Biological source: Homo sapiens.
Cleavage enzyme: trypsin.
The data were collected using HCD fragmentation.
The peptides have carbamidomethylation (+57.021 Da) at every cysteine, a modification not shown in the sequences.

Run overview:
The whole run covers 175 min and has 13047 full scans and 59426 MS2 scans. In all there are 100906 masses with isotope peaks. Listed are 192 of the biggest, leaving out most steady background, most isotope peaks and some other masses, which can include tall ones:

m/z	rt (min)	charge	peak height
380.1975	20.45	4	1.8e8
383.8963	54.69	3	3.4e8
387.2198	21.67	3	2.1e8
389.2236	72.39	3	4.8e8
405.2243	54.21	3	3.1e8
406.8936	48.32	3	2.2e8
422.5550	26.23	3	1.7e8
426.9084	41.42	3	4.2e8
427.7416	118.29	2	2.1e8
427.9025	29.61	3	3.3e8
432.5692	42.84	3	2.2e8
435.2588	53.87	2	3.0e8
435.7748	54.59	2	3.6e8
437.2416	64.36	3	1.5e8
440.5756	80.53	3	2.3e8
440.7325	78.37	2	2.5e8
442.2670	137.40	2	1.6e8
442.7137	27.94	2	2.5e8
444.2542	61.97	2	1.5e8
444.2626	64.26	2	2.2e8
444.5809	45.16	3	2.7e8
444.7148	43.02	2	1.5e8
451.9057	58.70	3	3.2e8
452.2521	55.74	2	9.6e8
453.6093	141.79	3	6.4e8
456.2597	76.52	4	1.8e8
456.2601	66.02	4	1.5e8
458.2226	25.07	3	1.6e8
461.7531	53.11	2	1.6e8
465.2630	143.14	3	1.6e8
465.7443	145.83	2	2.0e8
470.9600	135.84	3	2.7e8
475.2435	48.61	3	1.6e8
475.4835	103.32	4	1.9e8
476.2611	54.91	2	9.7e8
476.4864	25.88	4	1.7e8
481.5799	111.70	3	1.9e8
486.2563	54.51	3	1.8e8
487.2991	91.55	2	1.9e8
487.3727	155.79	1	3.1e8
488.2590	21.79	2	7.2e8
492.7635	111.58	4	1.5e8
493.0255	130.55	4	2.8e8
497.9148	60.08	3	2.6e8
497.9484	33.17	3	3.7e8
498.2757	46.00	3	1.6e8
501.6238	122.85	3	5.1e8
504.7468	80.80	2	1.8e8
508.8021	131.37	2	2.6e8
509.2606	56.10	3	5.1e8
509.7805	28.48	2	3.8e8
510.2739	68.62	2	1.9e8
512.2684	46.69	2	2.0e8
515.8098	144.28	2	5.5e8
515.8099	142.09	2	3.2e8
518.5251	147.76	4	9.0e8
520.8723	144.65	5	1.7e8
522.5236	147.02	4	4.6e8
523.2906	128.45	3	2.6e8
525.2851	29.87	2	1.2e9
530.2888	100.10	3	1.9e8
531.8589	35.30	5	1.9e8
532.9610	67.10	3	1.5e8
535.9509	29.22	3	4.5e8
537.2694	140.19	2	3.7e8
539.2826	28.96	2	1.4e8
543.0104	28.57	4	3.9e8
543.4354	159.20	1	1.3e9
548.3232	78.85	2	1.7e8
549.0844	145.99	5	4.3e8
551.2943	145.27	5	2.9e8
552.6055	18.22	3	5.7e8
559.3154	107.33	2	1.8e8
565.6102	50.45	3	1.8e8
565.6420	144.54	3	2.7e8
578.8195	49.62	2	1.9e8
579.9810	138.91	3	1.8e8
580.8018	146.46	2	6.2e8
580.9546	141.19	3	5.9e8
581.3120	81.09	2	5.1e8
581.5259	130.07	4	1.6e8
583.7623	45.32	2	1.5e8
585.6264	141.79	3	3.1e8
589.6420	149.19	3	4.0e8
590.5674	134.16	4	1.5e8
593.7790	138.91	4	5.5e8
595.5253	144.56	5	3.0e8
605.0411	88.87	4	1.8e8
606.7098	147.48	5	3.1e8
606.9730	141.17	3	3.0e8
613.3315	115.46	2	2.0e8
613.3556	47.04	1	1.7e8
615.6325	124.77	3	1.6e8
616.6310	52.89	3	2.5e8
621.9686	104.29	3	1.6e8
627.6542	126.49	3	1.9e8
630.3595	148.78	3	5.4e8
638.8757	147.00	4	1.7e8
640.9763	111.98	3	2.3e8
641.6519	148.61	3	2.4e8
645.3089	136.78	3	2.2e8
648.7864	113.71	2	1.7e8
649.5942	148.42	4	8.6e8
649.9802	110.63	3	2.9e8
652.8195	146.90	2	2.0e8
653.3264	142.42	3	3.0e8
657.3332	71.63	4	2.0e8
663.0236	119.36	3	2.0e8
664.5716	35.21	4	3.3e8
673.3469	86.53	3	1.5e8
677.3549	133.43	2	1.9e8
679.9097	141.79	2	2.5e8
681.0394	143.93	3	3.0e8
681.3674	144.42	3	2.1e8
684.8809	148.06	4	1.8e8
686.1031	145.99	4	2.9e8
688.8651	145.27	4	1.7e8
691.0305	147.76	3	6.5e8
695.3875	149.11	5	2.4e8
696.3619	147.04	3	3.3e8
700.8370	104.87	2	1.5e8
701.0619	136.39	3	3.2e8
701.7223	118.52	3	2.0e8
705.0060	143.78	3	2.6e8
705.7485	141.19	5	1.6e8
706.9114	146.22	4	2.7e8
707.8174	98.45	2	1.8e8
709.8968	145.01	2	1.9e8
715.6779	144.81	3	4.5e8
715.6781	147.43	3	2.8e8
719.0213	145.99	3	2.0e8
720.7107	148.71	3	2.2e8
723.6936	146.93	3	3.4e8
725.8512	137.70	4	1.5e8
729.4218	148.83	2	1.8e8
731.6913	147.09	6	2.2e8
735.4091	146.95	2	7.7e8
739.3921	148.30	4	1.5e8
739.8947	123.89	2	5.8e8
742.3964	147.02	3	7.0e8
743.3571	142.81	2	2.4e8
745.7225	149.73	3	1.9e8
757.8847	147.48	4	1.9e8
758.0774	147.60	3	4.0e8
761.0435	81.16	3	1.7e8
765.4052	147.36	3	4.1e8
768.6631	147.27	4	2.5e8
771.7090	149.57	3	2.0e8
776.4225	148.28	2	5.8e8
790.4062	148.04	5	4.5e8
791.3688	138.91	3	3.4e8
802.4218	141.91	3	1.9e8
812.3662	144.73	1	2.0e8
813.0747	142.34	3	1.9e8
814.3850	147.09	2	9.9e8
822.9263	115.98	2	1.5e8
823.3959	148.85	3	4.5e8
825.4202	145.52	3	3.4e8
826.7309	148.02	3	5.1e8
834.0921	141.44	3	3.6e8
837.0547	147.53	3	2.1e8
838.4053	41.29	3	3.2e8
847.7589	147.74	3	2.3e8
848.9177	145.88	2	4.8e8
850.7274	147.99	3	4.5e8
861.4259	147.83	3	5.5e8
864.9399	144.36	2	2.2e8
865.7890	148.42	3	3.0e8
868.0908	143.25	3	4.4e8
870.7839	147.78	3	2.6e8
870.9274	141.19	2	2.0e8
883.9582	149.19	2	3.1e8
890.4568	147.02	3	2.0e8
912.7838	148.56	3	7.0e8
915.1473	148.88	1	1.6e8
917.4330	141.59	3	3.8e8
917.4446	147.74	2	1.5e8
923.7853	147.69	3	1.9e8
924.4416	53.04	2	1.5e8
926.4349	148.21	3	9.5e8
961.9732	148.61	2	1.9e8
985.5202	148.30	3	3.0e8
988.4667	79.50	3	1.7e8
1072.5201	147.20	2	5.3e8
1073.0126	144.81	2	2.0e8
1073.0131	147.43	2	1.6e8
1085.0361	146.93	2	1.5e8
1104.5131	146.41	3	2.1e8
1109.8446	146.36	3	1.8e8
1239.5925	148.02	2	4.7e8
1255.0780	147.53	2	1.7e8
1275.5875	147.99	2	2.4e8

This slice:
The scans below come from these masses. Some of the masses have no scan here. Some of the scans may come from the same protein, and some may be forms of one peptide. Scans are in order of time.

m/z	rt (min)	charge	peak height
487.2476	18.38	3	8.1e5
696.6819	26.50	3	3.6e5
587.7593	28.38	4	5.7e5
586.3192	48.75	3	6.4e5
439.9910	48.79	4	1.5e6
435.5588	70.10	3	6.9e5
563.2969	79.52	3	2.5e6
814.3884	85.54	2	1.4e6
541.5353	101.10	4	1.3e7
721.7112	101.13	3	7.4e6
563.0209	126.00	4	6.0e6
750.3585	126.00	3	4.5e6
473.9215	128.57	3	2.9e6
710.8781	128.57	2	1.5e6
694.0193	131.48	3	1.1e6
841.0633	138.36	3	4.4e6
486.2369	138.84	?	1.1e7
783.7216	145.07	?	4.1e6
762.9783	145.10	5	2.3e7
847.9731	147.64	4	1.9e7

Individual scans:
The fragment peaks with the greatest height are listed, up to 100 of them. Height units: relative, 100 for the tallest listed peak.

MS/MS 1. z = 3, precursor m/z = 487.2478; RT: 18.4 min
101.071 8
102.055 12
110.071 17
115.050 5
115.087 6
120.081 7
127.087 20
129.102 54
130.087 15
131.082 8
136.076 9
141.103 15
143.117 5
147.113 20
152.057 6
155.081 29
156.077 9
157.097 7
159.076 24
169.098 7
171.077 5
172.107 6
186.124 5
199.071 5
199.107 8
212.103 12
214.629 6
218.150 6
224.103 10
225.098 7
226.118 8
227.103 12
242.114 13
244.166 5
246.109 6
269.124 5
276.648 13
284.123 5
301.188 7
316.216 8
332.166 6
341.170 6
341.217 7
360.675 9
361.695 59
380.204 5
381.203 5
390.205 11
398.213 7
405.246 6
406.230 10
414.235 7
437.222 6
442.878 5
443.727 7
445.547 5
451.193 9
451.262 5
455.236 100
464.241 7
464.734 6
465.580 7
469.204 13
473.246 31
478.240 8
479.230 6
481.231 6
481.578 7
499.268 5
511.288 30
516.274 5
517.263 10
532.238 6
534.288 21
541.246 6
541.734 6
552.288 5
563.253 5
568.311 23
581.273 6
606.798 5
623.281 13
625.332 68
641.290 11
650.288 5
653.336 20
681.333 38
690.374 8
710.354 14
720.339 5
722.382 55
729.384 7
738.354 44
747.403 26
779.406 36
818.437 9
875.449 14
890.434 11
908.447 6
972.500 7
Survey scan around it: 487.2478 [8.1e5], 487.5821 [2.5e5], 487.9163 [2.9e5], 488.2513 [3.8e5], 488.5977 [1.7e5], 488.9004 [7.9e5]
Fragment matches:
- immonium Q, 101.071
- y1-H2O, 129.102
- y1-NH3, 130.087
- a2, 131.082
- y1, 147.113
- b2, 159.076
- y2, 218.150
- b3, 246.109
- y3-H2O, 301.188
- y4, 406.230
- b6-H2O, 469.204
- y11-NH3²⁺, 478.240
- parent-NH3³⁺, 481.231
- y5-H2O, 516.274
- y5-NH3, 517.263
- y5, 534.288
- b8-H2O, 623.281
- b8, 641.290
- y7, 690.374
- y8-H2O, 729.384
- y8, 747.403
- y9, 818.437
- y10, 875.449
- y11, 972.500
Best match: TGSPGSPGAGGVQSTAK as its M+1 isotope (0.90)

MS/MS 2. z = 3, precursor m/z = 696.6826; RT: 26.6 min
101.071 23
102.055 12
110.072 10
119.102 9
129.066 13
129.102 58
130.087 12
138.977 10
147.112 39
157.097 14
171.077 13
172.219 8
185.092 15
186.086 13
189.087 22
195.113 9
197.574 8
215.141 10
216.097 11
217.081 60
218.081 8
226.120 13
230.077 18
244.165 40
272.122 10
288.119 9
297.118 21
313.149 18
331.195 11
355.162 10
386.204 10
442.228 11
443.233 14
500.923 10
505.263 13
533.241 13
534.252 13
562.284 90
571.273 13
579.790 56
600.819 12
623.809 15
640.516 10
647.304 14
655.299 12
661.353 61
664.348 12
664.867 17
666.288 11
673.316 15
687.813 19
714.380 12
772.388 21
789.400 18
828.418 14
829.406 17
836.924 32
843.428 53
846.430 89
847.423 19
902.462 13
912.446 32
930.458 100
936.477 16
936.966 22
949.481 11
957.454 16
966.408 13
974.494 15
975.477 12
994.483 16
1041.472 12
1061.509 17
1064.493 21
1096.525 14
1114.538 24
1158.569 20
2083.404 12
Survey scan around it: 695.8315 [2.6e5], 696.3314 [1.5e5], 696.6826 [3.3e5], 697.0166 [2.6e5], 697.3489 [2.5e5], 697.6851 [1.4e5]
Fragment matches:
- immonium Q, 101.071
- y1-H2O, 129.102
- y1-NH3, 130.087
- y1, 147.112
- y3-H2O²⁺, 157.097
- int. SP, 185.092
- int. QG, 186.086
- a2, 189.087
- int. SQ, 216.097
- b2, 217.081
- y2, 244.165
- int. SPS, 272.122
- b3, 288.119
- int. PSQ, 313.149
- y3, 331.195
- y8-H2O²⁺, 386.204
- y5, 505.263
- y6, 562.284
- y12-NH3²⁺, 571.273
- y12²⁺, 579.790
- y7, 661.353
- b6, 673.316
- b7, 772.388
- y8, 789.400
- y9-H2O, 828.418
- y9-NH3, 829.406
- y17²⁺, 836.924
- b8, 843.428
- y9, 846.430
- a9, 902.462
- b9-H2O, 912.446
- b9, 930.458
- y19²⁺, 936.477
- y10-NH3, 957.454
- y10, 974.494
- y11, 1061.509
- b11-H2O, 1096.525
- b11, 1114.538
- y12, 1158.569
Best match: TDAQTRVASPSQGQVGSSSPK (0.99)

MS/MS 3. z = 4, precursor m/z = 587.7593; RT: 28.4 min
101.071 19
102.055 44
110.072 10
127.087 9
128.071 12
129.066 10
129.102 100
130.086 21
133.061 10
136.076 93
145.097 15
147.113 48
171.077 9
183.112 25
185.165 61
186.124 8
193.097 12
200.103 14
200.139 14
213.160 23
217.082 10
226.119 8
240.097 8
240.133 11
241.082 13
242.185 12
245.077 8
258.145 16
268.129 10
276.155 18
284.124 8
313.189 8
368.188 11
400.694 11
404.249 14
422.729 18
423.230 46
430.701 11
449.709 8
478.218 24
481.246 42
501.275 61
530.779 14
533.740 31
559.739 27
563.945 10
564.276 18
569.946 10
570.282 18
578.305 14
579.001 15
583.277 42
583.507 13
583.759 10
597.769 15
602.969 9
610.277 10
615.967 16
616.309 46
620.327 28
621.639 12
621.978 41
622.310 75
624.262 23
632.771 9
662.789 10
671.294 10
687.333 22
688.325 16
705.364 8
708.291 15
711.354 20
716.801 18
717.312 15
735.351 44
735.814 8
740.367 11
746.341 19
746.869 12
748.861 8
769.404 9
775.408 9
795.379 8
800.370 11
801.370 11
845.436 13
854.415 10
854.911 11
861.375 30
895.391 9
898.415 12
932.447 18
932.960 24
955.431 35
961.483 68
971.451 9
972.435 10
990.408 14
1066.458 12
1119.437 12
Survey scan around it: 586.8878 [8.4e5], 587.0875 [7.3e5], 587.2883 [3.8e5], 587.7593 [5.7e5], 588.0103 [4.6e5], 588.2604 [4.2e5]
Fragment matches:
- a1, 101.071
- immonium E, 102.055
- y1-H2O, 129.102
- y1-NH3, 130.086
- immonium Y, 136.076
- y1, 147.113
- a2, 200.139
- y2-H2O, 258.145
- y2, 276.155
- y3, 404.249
- b7-H2O²⁺, 430.701
- y7²⁺, 449.709
- y8²⁺, 478.218
- y9-NH3²⁺, 533.740
- b9-H2O²⁺, 559.739
- b5-NH3, 583.277
- parent-NH3⁴⁺, 583.507
- parent-NH3⁴⁺ 13C, 583.759
- y10-H2O²⁺, 597.769
- y5, 620.327
- b10-H2O²⁺, 624.262
- y11²⁺, 671.294
- b12-H2O²⁺, 716.801
- y6, 735.351
- y12²⁺, 735.814
- b6-NH3, 746.341
- b7-NH3, 861.375
- y7, 898.415
- y8, 955.431
- b8-NH3, 990.408
- y9-NH3, 1066.458
Best match: QVTRDYDEEEQGYDSEKEK (0.99)

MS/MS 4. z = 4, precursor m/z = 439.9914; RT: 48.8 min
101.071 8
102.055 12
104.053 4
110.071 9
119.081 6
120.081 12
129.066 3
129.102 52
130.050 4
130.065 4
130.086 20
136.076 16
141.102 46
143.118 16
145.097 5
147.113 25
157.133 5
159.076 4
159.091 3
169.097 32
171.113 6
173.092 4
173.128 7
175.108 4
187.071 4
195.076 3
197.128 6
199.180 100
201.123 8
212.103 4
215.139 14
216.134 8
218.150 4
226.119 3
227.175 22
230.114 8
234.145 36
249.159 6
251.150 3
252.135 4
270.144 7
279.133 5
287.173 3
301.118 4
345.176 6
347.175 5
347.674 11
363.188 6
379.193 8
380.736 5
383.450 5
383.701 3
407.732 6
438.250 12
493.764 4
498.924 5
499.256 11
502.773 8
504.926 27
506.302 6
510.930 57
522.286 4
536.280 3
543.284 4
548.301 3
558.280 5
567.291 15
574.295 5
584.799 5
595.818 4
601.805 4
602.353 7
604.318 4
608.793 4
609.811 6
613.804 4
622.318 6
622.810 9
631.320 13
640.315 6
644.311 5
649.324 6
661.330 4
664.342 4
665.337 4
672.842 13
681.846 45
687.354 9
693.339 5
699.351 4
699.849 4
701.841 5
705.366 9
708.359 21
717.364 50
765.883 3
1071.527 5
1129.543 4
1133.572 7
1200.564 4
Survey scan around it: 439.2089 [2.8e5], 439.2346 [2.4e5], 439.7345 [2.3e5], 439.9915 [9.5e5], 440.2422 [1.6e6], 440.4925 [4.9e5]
Fragment matches:
- immonium Q, 101.071
- immonium E, 102.055
- y1-H2O, 129.102
- y1-NH3, 130.086
- int. PA-CO, 141.102
- y1, 147.113
- int. PA, 169.097
- y3-H2O²⁺, 173.092
- a2, 199.180
- int. TQ-H2O, 212.103
- y2-H2O, 216.134
- b2, 227.175
- int. TQ, 230.114
- y2, 234.145
- int. PAT-H2O, 252.135
- int. PAT, 270.144
- y3-H2O, 345.176
- y3, 363.188
- y6²⁺, 380.736
- y13⁴⁺, 383.450
- y13⁴⁺ 13C, 383.701
- y7²⁺, 438.250
- y8-H2O²⁺, 493.764
- y8²⁺, 502.773
- y13³⁺, 510.930
- y9-H2O²⁺, 558.280
- y9²⁺, 567.291
- y10-H2O²⁺, 622.318
- y10-NH3²⁺, 622.810
- y10²⁺, 631.320
- y11-H2O²⁺, 672.842
- y11²⁺, 681.846
- y12-H2O²⁺, 708.359
- y12²⁺, 717.364
- y13²⁺, 765.883
- y9, 1133.572
Best match: IIPATQEEDRLKESK (0.99)

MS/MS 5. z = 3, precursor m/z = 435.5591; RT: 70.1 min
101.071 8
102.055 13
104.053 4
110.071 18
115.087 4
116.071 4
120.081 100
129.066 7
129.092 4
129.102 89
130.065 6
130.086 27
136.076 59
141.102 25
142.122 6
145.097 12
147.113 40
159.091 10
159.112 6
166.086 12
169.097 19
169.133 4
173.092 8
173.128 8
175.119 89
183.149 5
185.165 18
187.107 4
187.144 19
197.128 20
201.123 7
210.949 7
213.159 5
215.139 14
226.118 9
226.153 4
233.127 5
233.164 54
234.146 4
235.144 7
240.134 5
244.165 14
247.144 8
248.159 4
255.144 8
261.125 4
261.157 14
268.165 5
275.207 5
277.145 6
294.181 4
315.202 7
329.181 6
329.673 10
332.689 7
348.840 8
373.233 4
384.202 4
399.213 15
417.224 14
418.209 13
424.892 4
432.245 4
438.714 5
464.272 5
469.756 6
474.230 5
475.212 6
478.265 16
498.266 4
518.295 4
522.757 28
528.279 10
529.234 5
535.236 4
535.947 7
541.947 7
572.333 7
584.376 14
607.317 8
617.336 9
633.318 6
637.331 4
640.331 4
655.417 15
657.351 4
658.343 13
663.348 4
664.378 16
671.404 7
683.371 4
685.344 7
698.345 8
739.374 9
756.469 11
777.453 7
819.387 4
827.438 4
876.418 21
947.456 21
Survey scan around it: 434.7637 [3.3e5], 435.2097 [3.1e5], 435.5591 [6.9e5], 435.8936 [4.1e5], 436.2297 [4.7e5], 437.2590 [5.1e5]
Fragment matches:
- immonium E, 102.055
- immonium F, 120.081
- y1-H2O, 129.102
- y1-NH3, 130.086
- y1, 147.113
- immonium W, 159.091
- int. PAG, 226.118
- a2, 233.164
- b2, 261.157
- y2, 275.207
- y9³⁺, 348.840
- y7²⁺, 438.714
- y8²⁺, 474.230
- y4, 518.295
- y9²⁺, 522.757
- y5, 633.318
- y7, 876.418
- y8, 947.456
Best match: FIPAGWDNEKK (0.99)

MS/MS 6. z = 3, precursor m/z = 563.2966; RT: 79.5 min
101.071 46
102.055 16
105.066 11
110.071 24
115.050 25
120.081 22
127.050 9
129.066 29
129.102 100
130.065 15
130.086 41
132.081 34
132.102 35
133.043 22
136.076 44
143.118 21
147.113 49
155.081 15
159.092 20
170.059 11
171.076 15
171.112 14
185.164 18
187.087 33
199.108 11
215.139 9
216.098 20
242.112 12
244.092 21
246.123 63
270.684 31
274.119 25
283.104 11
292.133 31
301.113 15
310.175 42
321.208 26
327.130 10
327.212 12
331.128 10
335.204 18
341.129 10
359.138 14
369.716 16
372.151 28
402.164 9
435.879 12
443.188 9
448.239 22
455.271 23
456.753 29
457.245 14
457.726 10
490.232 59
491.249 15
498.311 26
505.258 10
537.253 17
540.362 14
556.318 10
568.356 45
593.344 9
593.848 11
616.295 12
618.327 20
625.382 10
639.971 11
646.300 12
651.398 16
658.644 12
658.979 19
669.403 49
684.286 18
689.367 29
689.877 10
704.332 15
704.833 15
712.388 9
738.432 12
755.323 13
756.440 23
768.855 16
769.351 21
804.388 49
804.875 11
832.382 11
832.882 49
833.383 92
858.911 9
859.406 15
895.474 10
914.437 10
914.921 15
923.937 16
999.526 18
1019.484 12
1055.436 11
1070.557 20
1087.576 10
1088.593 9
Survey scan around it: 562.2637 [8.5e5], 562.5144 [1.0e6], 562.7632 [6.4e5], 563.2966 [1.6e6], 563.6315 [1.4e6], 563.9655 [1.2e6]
Fragment matches:
- immonium Q, 101.071
- y1, 132.102
- immonium C(cam), 133.043
- a2, 143.118
- b2, 171.112
- y2-H2O, 274.119
- y2, 292.133
- b3, 327.212
- b6²⁺, 335.204
- int. PTC-H2O, 341.129
- int. PTC, 359.138
- b7-H2O²⁺, 369.716
- int. SQDA, 402.164
- b4, 455.271
- y8-H2O²⁺, 457.726
- y4, 490.232
- a5, 540.362
- b5, 568.356
- y5, 618.327
- b6-H2O, 651.398
- b6, 669.403
- y6, 689.367
- b13-H2O²⁺, 689.877
- b7-H2O, 738.432
- b7, 756.440
- y7, 804.388
- y8-H2O, 914.437
- b9, 999.526
- y9, 1019.484
- b10, 1070.557
Best match: GIRQLTSQDAKPTCL (0.99)

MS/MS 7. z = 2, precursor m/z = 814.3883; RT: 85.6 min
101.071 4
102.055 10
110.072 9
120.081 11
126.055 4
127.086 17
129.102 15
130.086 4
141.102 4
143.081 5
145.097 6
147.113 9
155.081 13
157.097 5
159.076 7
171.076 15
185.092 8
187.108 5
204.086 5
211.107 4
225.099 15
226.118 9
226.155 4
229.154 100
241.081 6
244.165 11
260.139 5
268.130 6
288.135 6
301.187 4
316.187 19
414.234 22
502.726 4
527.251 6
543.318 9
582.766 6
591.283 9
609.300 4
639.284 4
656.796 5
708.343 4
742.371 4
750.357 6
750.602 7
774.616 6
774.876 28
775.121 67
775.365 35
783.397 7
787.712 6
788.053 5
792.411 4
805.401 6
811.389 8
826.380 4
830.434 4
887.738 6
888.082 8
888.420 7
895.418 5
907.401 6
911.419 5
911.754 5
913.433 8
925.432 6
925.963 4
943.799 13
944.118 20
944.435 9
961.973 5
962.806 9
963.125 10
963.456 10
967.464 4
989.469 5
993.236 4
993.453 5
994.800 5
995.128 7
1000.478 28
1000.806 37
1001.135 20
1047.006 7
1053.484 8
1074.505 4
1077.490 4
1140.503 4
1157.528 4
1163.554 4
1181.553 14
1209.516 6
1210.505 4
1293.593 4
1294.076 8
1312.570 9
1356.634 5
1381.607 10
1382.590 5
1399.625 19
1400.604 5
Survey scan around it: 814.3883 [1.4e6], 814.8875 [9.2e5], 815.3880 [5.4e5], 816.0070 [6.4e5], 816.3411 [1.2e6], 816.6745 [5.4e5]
Fragment matches:
- immonium Q, 101.071
- immonium H, 110.072
- b2, 225.099
- y2, 229.154
- y3, 316.187
- b10²⁺, 527.251
- b11-NH3²⁺, 582.766
- b11²⁺, 591.283
- b6, 609.300
- b12²⁺, 656.796
- a8, 783.397
- parent-H2O²⁺, 805.401
- b8, 811.389
- b9, 925.432
- b10, 1053.484
- b11-H2O, 1163.554
- b11, 1181.553
- b12, 1312.570
- b13-H2O, 1381.607
- b13-NH3, 1382.590
- b13, 1399.625
Best match: SHPSLSTTNQQMSPI (0.99)

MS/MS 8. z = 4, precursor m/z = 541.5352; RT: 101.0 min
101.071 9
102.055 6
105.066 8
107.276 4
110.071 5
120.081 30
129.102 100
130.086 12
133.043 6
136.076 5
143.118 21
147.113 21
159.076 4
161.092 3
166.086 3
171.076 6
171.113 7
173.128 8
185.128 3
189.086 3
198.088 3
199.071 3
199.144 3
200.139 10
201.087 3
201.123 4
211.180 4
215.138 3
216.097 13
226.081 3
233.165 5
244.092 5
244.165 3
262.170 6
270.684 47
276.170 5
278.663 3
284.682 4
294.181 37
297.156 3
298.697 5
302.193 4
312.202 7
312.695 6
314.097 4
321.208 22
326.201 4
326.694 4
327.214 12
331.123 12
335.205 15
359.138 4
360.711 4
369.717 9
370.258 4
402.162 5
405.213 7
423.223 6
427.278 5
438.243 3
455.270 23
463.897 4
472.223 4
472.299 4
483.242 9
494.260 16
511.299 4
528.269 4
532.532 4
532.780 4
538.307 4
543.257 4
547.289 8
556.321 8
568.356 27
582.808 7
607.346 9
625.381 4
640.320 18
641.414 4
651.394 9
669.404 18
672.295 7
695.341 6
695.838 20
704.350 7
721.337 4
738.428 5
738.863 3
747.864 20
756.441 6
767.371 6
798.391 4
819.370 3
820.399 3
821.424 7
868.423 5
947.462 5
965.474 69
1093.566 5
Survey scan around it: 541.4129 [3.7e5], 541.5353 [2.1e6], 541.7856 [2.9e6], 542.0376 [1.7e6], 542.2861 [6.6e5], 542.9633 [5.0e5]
Relative to scan 6, the neutral mass is about 475.24 Da heavier. The peaks in common include scan 6's b2, b3, b4, b5, b6, b6²⁺ and b7. Moved by the same mass: that scan's y1 to 607.346 (y5 here), y2 to 767.371 (y6 here), y4 to 965.474 (y8 here), y5 to 1093.566 (y9 here).
Fragment matches:
- immonium Q, 101.071
- immonium E, 102.055
- immonium F, 120.081
- y1-H2O, 129.102
- y1-NH3, 130.086
- immonium C(cam), 133.043
- a2, 143.118
- y1, 147.113
- int. TS-CO, 161.092
- int. TS-H2O, 171.076
- b2, 171.113
- int. LA, 185.128
- int. TS, 189.086
- int. SQ-H2O, 198.088
- int. AK, 200.139
- int. AE, 201.087
- int. LT, 215.138
- int. SQ, 216.097
- int. QD, 244.092
- b5-NH3²⁺, 276.170
- b5²⁺, 284.682
- y2, 294.181
- b6-H2O²⁺, 326.201
- b6-NH3²⁺, 326.694
- b3, 327.214
- int. SQD, 331.123
- b6²⁺, 335.205
- int. PTC, 359.138
- b7-H2O²⁺, 369.717
- int. SQDA, 402.162
- y3-H2O, 405.213
- y3, 423.223
- a4, 427.278
- b4-NH3, 438.243
- b4, 455.270
- int. PTCL, 472.223
- y8²⁺, 483.242
- y4, 494.260
- int. PTCLA, 543.257
- y9²⁺, 547.289
- b5, 568.356
- y10²⁺, 582.808
- y5, 607.346
- y11²⁺, 640.320
- b6-H2O, 651.394
- b6, 669.404
- y12-H2O²⁺, 695.341
- y12-NH3²⁺, 695.838
- y12²⁺, 704.350
- b7-H2O, 738.428
- y13-H2O²⁺, 738.863
- y13²⁺, 747.864
- b7, 756.441
- y6, 767.371
- y14²⁺, 798.391
- y7, 868.423
- y8-H2O, 947.462
- y8, 965.474
- y9, 1093.566
Best match: GIRQLTSQDAKPTCLAEFK (0.99)

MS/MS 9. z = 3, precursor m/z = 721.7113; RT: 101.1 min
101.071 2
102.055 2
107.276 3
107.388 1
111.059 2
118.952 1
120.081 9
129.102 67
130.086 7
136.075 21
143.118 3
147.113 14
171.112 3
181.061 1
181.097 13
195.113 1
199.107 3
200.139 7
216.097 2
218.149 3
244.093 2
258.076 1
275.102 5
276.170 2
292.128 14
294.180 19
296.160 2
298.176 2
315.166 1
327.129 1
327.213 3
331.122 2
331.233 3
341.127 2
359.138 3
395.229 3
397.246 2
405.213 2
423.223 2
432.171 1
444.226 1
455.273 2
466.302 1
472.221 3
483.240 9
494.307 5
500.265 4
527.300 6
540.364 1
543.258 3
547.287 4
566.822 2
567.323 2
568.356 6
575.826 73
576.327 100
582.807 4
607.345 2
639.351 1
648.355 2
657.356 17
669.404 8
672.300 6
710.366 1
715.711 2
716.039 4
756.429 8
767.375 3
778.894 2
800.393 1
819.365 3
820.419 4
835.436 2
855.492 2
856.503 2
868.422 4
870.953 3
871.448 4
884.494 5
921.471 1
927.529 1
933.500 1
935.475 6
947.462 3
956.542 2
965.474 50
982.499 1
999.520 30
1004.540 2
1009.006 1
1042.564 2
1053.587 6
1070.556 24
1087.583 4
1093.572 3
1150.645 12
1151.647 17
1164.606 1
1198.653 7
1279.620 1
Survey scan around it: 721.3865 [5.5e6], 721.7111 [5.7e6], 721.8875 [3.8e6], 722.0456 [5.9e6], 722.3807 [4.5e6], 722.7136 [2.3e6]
The same neutral mass as scan 8, in a different charge state and at about the same time. Recurring here: scan 8's y5, y6, y7, y8, y8²⁺, y9, y9²⁺ and y10²⁺.
Fragment matches:
- immonium Q, 101.071
- immonium E, 102.055
- immonium F, 120.081
- y1-H2O, 129.102
- y1-NH3, 130.086
- a2, 143.118
- y1, 147.113
- b2, 171.112
- b5-NH3²⁺, 276.170
- y2, 294.180
- int. DAK, 315.166
- b3, 327.213
- int. SQD, 331.122
- int. PTC-H2O, 341.127
- int. PTC, 359.138
- y3-H2O, 405.213
- y3, 423.223
- int. TSQD, 432.171
- b4, 455.273
- int. PTCL, 472.221
- y8²⁺, 483.240
- b9²⁺, 500.265
- a5, 540.364
- int. PTCLA, 543.258
- y9²⁺, 547.287
- b5, 568.356
- y10²⁺, 582.807
- y5, 607.345
- b12-H2O²⁺, 639.351
- b12²⁺, 648.355
- b6, 669.404
- int. PTCLAE, 672.300
- parent-H2O³⁺, 715.711
- parent-NH3³⁺, 716.039
- b7, 756.429
- y6, 767.375
- b14²⁺, 778.894
- b15²⁺, 835.436
- a8, 856.503
- y7, 868.422
- b16²⁺, 870.953
- b16²⁺ 13C, 871.448
- b8, 884.494
- b17²⁺, 935.475
- y8-H2O, 947.462
- y8, 965.474
- b9-NH3, 982.499
- b9, 999.520
- b18²⁺, 1009.006
- a10, 1042.564
- b10, 1070.556
- y9, 1093.572
- y10, 1164.606
- b11, 1198.653
Best match: GIRQLTSQDAKPTCLAEFK (0.99)

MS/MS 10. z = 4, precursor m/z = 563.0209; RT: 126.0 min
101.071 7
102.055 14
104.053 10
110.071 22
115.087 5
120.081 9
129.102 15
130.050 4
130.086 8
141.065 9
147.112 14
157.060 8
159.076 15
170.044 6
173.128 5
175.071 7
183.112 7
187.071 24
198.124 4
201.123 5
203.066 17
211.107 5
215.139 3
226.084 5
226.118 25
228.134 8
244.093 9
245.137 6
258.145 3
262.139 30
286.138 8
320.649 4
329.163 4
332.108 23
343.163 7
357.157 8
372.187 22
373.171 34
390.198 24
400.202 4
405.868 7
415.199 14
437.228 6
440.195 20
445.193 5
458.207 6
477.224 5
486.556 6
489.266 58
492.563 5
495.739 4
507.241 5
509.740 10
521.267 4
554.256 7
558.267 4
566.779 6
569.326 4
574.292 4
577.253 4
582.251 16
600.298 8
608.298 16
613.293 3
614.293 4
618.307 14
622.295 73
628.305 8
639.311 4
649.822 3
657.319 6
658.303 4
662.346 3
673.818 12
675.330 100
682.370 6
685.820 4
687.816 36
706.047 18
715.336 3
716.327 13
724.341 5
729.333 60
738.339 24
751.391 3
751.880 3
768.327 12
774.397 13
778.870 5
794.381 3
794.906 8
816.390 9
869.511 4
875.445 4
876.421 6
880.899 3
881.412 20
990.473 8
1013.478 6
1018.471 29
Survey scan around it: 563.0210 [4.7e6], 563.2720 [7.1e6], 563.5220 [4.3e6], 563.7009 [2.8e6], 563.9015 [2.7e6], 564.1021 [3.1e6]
Fragment matches:
- immonium Q, 101.071
- immonium E, 102.055
- immonium M, 104.053
- immonium H, 110.071
- y1-H2O, 129.102
- y1-NH3, 130.086
- y1, 147.112
- int. GE-CO, 159.076
- int. TV-CO, 173.128
- a2, 175.071
- int. TV-H2O, 183.112
- int. GE, 187.071
- int. PQ-CO, 198.124
- int. TV, 201.123
- b2, 203.066
- int. PQ, 226.118
- int. VQ, 228.134
- int. QD, 244.093
- y4²⁺, 245.137
- int. TVG, 258.145
- y2, 262.139
- int. VGE, 286.138
- y6-H2O²⁺, 329.163
- b3, 332.108
- int. VQD, 343.163
- int. PQM, 357.157
- y3-H2O, 372.187
- y3-NH3, 373.171
- y3, 390.198
- b10³⁺, 415.199
- int. IHW, 437.228
- b4, 445.193
- int. PQMT, 458.207
- y4, 489.266
- b12³⁺, 492.563
- b8²⁺, 509.740
- a5, 554.256
- b9²⁺, 558.267
- int. HWLH, 574.292
- b5, 582.251
- y5-H2O, 600.298
- b10-H2O²⁺, 613.293
- int. PQMTVG, 614.293
- y5, 618.307
- b10²⁺, 622.295
- y6-H2O, 657.319
- y6-NH3, 658.303
- y6, 675.330
- b11²⁺, 687.816
- b12-H2O²⁺, 729.333
- b12²⁺, 738.339
- b6, 768.327
- y7, 774.397
- b13-H2O²⁺, 778.870
- b14²⁺, 816.390
- y8, 875.445
- b15²⁺, 880.899
- b7, 881.412
- a8, 990.473
- b8, 1018.471
Best match: SDEIHWLHPQMTVGEVQDK (0.99)

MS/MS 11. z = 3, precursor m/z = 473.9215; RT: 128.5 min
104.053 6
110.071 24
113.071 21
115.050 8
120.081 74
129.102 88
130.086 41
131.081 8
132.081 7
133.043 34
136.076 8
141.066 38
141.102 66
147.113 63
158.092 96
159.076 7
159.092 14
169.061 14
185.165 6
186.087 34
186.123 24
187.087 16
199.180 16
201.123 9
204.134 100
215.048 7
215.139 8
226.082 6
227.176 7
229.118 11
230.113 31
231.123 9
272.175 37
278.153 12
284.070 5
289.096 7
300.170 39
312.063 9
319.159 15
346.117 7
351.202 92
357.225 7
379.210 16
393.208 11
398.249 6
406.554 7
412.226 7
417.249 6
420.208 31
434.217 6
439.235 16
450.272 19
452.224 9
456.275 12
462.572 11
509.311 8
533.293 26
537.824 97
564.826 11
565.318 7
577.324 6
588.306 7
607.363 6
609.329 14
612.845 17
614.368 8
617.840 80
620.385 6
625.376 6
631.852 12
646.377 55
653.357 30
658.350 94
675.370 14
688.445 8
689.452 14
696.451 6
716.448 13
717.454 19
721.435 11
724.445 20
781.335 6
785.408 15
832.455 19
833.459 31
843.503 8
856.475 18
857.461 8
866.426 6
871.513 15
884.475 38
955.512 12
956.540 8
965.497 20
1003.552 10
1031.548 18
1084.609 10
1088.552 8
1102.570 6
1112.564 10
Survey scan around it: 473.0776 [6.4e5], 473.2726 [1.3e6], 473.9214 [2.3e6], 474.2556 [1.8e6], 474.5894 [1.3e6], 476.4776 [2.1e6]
Fragment matches:
- immonium F, 120.081
- y1-H2O, 129.102
- y1-NH3, 130.086
- immonium C(cam), 133.043
- y1, 147.113
- a2, 158.092
- b2-NH3, 169.061
- b2, 186.087
- y2-H2O, 186.123
- y2, 204.134
- int. ACG, 289.096
- b3, 346.117
- y3, 351.202
- int. GALR, 398.249
- y11³⁺, 412.226
- y7²⁺, 417.249
- y4, 450.272
- y9²⁺, 509.311
- y10²⁺, 537.824
- y11-NH3²⁺, 609.329
- y11²⁺, 617.840
- y12²⁺, 653.357
Best match: NACGALRNLVFGK (0.99)
Looks chimeric with: IWILTGDK/2 at m/z 473.27, with b2 300.170, y3 319.159, y4 420.208, y5 533.293, y6 646.377, y7 832.455

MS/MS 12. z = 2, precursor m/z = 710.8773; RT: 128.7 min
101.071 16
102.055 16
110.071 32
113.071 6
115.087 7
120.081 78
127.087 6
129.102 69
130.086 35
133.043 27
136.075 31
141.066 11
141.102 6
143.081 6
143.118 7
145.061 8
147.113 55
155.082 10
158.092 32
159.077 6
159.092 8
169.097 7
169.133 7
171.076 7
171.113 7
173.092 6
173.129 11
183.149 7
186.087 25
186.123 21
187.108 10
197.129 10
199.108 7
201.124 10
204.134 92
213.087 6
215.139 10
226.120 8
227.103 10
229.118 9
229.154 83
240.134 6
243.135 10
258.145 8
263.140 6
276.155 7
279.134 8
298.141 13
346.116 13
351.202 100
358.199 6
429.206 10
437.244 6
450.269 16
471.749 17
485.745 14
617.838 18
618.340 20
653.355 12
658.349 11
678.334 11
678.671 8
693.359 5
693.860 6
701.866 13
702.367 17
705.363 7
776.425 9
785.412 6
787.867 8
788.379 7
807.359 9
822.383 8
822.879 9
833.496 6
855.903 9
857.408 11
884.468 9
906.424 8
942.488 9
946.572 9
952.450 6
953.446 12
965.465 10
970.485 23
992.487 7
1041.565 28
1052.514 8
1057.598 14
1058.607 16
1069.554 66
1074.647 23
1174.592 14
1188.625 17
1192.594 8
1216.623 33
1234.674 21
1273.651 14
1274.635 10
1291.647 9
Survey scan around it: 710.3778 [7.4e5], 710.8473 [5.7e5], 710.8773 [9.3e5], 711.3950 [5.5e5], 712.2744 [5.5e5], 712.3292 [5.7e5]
Fragment matches:
- immonium F, 120.081
- y1-H2O, 129.102
- y1-NH3, 130.086
- immonium C(cam), 133.043
- y1, 147.113
- a2, 158.092
- b2, 186.087
- y2-H2O, 186.123
- y2-NH3, 187.108
- y2, 204.134
- b3, 346.116
- y3, 351.202
- b8²⁺, 429.206
- y4, 450.269
- b9²⁺, 485.745
- y11²⁺, 617.838
- y11²⁺ 13C, 618.340
- y12²⁺, 653.355
- parent-NH3²⁺, 701.866
- parent-NH3²⁺ 13C, 702.367
- y7, 833.496
- b8, 857.408
- a9, 942.488
- y8, 946.572
- b9, 970.485
- a10, 1041.565
- b10, 1069.554
- y10, 1074.647
- a11, 1188.625
- b11, 1216.623
- y11, 1234.674
- b12, 1273.651
Best match: NACGALRNLVFGK as its M+1 isotope (0.99)

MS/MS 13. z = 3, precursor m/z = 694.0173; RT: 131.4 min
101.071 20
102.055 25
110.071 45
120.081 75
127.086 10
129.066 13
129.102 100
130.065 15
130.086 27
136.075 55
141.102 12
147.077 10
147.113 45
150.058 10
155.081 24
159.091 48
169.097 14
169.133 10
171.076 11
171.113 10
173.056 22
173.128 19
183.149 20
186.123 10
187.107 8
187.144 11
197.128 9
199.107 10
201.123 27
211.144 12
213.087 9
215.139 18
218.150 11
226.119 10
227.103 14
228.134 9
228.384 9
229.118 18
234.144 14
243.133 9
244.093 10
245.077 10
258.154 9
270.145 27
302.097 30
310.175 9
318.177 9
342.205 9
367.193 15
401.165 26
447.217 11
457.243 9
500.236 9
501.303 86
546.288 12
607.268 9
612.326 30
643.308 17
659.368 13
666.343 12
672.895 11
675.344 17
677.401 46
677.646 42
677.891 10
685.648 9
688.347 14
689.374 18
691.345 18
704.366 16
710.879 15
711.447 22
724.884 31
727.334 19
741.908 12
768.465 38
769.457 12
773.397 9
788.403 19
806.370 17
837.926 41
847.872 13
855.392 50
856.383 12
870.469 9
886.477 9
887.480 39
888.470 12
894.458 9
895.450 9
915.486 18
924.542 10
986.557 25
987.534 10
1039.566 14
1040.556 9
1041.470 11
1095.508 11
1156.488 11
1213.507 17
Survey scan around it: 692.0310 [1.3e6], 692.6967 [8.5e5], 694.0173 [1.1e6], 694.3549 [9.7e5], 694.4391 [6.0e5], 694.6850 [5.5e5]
Fragment matches:
- immonium Q, 101.071
- immonium E, 102.055
- y1-H2O, 129.102
- y1-NH3, 130.086
- y1, 147.113
- immonium W, 159.091
- y2, 234.144
- b2, 258.154
- y5, 501.303
- b10²⁺, 607.268
- parent-NH3³⁺, 688.347
- y7, 711.447
- b6, 727.334
- y8, 768.465
- b7, 855.392
- y10, 924.542
- y11, 1039.566
- b8, 1041.470
- b9, 1156.488
- b10, 1213.507
Best match: RTPQEDQWDGVGPIPGLSK (0.99)

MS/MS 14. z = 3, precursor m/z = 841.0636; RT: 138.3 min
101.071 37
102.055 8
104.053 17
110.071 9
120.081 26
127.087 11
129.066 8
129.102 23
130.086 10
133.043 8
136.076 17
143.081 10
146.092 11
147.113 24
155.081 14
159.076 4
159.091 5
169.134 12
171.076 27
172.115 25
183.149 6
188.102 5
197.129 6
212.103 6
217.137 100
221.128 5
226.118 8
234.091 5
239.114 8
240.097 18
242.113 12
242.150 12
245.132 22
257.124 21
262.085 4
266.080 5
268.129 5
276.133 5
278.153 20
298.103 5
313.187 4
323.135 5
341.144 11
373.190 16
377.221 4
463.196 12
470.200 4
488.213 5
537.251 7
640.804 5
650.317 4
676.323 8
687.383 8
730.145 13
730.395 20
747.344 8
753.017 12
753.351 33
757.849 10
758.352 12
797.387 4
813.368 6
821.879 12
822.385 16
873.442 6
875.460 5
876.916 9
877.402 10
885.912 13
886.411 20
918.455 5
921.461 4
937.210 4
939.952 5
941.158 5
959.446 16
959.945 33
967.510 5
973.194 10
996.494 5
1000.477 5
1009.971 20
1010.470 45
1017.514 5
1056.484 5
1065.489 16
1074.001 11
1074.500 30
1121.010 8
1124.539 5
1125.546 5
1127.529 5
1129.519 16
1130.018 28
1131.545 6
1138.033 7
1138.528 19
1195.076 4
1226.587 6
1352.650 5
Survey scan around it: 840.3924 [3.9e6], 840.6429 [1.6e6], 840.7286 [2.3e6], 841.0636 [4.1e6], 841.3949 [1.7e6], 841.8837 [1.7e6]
Fragment matches:
- immonium Q, 101.071
- immonium E, 102.055
- immonium M, 104.053
- immonium F, 120.081
- y1-H2O, 129.102
- y1-NH3, 130.086
- immonium C(cam), 133.043
- immonium Y, 136.076
- y1, 147.113
- a2, 217.137
- b2, 245.132
- y2, 278.153
- b3, 373.190
- y3, 377.221
- y4, 537.251
- y10²⁺, 640.804
- y11²⁺, 676.323
- y12²⁺, 757.849
- y12²⁺ 13C, 758.352
- y13-NH3²⁺, 813.368
- y13²⁺, 821.879
- y13²⁺ 13C, 822.385
- y14-H2O²⁺, 876.916
- y14-NH3²⁺, 877.402
- y14²⁺, 885.912
- y14²⁺ 13C, 886.411
- y15²⁺, 959.446
- y15²⁺ 13C, 959.945
- y16²⁺, 1009.971
- y16²⁺ 13C, 1010.470
- y17-NH3²⁺, 1065.489
- y17²⁺, 1074.001
- y17²⁺ 13C, 1074.500
- y18-NH3²⁺, 1129.519
- y18-NH3²⁺ 13C, 1130.018
- y18²⁺, 1138.033
- y18²⁺ 13C, 1138.528
Best match: MIQQTFQQYASLREEECVMK as its M+2 isotope (0.99)

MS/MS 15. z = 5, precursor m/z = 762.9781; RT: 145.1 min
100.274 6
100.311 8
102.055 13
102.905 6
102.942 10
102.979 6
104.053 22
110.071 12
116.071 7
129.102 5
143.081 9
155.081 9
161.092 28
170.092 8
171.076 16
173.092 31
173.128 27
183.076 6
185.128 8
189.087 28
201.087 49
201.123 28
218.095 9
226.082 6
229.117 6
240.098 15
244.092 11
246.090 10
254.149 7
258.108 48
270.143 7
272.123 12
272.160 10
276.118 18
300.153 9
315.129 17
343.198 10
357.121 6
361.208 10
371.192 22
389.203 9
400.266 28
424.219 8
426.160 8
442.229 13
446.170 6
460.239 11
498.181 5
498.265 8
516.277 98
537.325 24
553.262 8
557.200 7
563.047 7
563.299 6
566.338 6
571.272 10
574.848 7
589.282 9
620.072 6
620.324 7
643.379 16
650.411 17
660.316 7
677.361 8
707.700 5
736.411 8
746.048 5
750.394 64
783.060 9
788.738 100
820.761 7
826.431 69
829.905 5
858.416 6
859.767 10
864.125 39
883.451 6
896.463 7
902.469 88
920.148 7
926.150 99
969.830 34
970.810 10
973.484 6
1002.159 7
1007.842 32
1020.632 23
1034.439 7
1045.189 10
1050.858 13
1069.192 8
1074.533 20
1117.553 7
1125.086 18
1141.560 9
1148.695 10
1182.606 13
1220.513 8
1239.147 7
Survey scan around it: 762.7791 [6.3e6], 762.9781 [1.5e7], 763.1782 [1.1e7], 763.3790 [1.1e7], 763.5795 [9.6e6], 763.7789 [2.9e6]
Fragment matches:
- immonium E, 102.055
- immonium M, 104.053
- immonium H, 110.071
- y1-H2O, 129.102
- a2, 161.092
- b2-H2O, 171.076
- int. AE-CO, 173.092
- int. SL-CO, 173.128
- int. AE-H2O, 183.076
- int. LA, 185.128
- b2, 189.087
- int. AE, 201.087
- int. SL, 201.123
- int. NM-CO, 218.095
- int. EN-H2O, 226.082
- int. DL, 229.117
- int. EN, 244.092
- int. NM, 246.090
- int. SLA-H2O, 254.149
- b3-H2O, 258.108
- int. AEA, 272.123
- int. SLA, 272.160
- b3, 276.118
- int. ADL, 300.153
- int. AEN, 315.129
- a4, 361.208
- b4-H2O, 371.192
- b4, 389.203
- y3, 400.266
- b5-H2O, 442.229
- int. AENM, 446.170
- b5, 460.239
- y4, 537.325
- y10-NH3²⁺, 566.338
- b6-H2O, 571.272
- y10²⁺, 574.848
- b6, 589.282
- y11²⁺, 643.379
- y5, 650.411
- b7, 660.316
- y13²⁺, 736.411
- y19³⁺, 750.394
- y20³⁺, 788.738
- y21³⁺, 826.431
- y22³⁺, 864.125
- y23³⁺, 902.469
- y24³⁺, 926.150
- y25³⁺, 969.830
- y26³⁺, 1007.842
- y9, 1020.632
- b10, 1034.439
- y27³⁺, 1050.858
- y28³⁺, 1074.533
- y29³⁺, 1117.553
- y19²⁺, 1125.086
- y10, 1148.695
- y20²⁺, 1182.606
- b12, 1220.513
- y21²⁺, 1239.147
Best match: TSSLAEAENMADLIDGYCRLQGEHQGSLIIHPRK as its M+1 isotope (0.95)

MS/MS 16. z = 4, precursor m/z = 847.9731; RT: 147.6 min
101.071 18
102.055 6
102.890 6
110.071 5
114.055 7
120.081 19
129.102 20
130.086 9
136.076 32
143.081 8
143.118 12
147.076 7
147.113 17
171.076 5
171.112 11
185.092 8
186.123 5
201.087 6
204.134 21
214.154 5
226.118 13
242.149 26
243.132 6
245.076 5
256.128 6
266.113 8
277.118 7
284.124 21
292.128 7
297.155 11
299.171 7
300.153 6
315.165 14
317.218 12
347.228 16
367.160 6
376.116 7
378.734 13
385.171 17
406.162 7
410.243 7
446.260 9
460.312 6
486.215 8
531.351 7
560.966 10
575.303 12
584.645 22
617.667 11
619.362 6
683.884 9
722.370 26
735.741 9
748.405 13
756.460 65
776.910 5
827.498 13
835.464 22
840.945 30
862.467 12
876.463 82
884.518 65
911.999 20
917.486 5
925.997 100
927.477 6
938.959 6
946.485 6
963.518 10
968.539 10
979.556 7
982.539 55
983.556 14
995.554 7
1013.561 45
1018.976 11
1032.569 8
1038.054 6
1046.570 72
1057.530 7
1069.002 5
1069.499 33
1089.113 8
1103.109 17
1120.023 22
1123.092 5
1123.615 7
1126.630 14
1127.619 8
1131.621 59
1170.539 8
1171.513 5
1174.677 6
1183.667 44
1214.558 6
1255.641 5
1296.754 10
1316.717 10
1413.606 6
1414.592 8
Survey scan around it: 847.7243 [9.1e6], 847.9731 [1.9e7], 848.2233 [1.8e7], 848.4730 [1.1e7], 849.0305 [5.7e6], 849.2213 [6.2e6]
Fragment matches:
- a1, 101.071
- immonium E, 102.055
- y1-H2O, 129.102
- y1-NH3, 130.086
- int. AV-CO, 143.118
- y1, 147.113
- int. AV, 171.112
- a2, 214.154
- int. PQ, 226.118
- b2, 242.149
- int. LE, 243.132
- int. APQ, 297.155
- int. QAV, 299.171
- int. GIE, 300.153
- y3, 347.228
- y7²⁺, 378.734
- int. PQAL, 410.243
- y4, 460.312
- y5, 531.351
- b14³⁺, 560.966
- b15³⁺, 584.645
- b16³⁺, 617.667
- b10²⁺, 619.362
- b11²⁺, 683.884
- b19³⁺, 735.741
- b12²⁺, 748.405
- y7, 756.460
- b13²⁺, 776.910
- y8, 827.498
- b22³⁺, 835.464
- b14²⁺, 840.945
- b15²⁺, 876.463
- y9, 884.518
- b16-NH3²⁺, 917.486
- b16²⁺, 925.997
- y27³⁺, 968.539
- b17²⁺, 982.539
- y10-H2O, 995.554
- y10, 1013.561
- b18-NH3²⁺, 1038.054
- b18²⁺, 1046.570
- b19²⁺, 1103.109
- y22-H2O²⁺, 1123.615
- b20²⁺, 1131.621
- y12, 1183.667
- y13, 1296.754
- b24²⁺, 1316.717
Best match: QIRSIRCLPLEEGQAVLQLGIEGAPQALSIK as its M+1 isotope (0.98)

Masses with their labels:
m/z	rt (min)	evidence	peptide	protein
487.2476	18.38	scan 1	TGSPGSPGAGGVQSTAK as its M+1 isotope	DYNC1LI2
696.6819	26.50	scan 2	TDAQTRVASPSQGQVGSSSPK	PKP4
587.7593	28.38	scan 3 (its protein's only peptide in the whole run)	QVTRDYDEEEQGYDSEKEK	SRSF11 (rests on one peptide)
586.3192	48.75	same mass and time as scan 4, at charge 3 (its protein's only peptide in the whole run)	IIPATQEEDRLKESK	MPP3 (rests on one peptide)
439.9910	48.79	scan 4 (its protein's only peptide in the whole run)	IIPATQEEDRLKESK	MPP3 (rests on one peptide)
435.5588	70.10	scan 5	FIPAGWDNEKK	DYNC1LI2
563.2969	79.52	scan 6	GIRQLTSQDAKPTCL	PTK2B
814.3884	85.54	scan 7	SHPSLSTTNQQMSPI	PKP4
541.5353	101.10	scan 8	GIRQLTSQDAKPTCLAEFK	PTK2B
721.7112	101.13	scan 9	GIRQLTSQDAKPTCLAEFK	PTK2B
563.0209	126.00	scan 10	SDEIHWLHPQMTVGEVQDK	PTK2B
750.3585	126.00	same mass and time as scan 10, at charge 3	SDEIHWLHPQMTVGEVQDK	PTK2B
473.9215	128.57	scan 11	NACGALRNLVFGK	PKP4
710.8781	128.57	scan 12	NACGALRNLVFGK as its M+1 isotope	PKP4
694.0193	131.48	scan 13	RTPQEDQWDGVGPIPGLSK	PKP4
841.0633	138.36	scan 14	MIQQTFQQYASLREEECVMK as its M+2 isotope	PTK2B
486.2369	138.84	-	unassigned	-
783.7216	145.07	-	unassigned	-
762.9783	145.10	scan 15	TSSLAEAENMADLIDGYCRLQGEHQGSLIIHPRK as its M+1 isotope	PTK2B
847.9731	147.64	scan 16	QIRSIRCLPLEEGQAVLQLGIEGAPQALSIK as its M+1 isotope	PTK2B

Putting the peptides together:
- Scans 1 and 5: 2 peptides of Cytoplasmic dynein 1 light intermediate chain 2 (DYNC1LI2, O43237). These scans cover residues 309-319 and 441-457 of its 492 residues.
- Scans 2, 7, 11, 12 and 13: 4 peptides of Plakophilin-4 (PKP4, Q99569). These scans cover residues 319-339, 589-601, 795-813 and 1025-1039 of its 1192 residues.
- Scans 6, 8, 9, 10, 14, 15 and 16: 6 peptides of Protein-tyrosine kinase 2-beta (PTK2B, Q14289). These scans cover residues 99-117, 230-249 and 285-368 of its 1009 residues.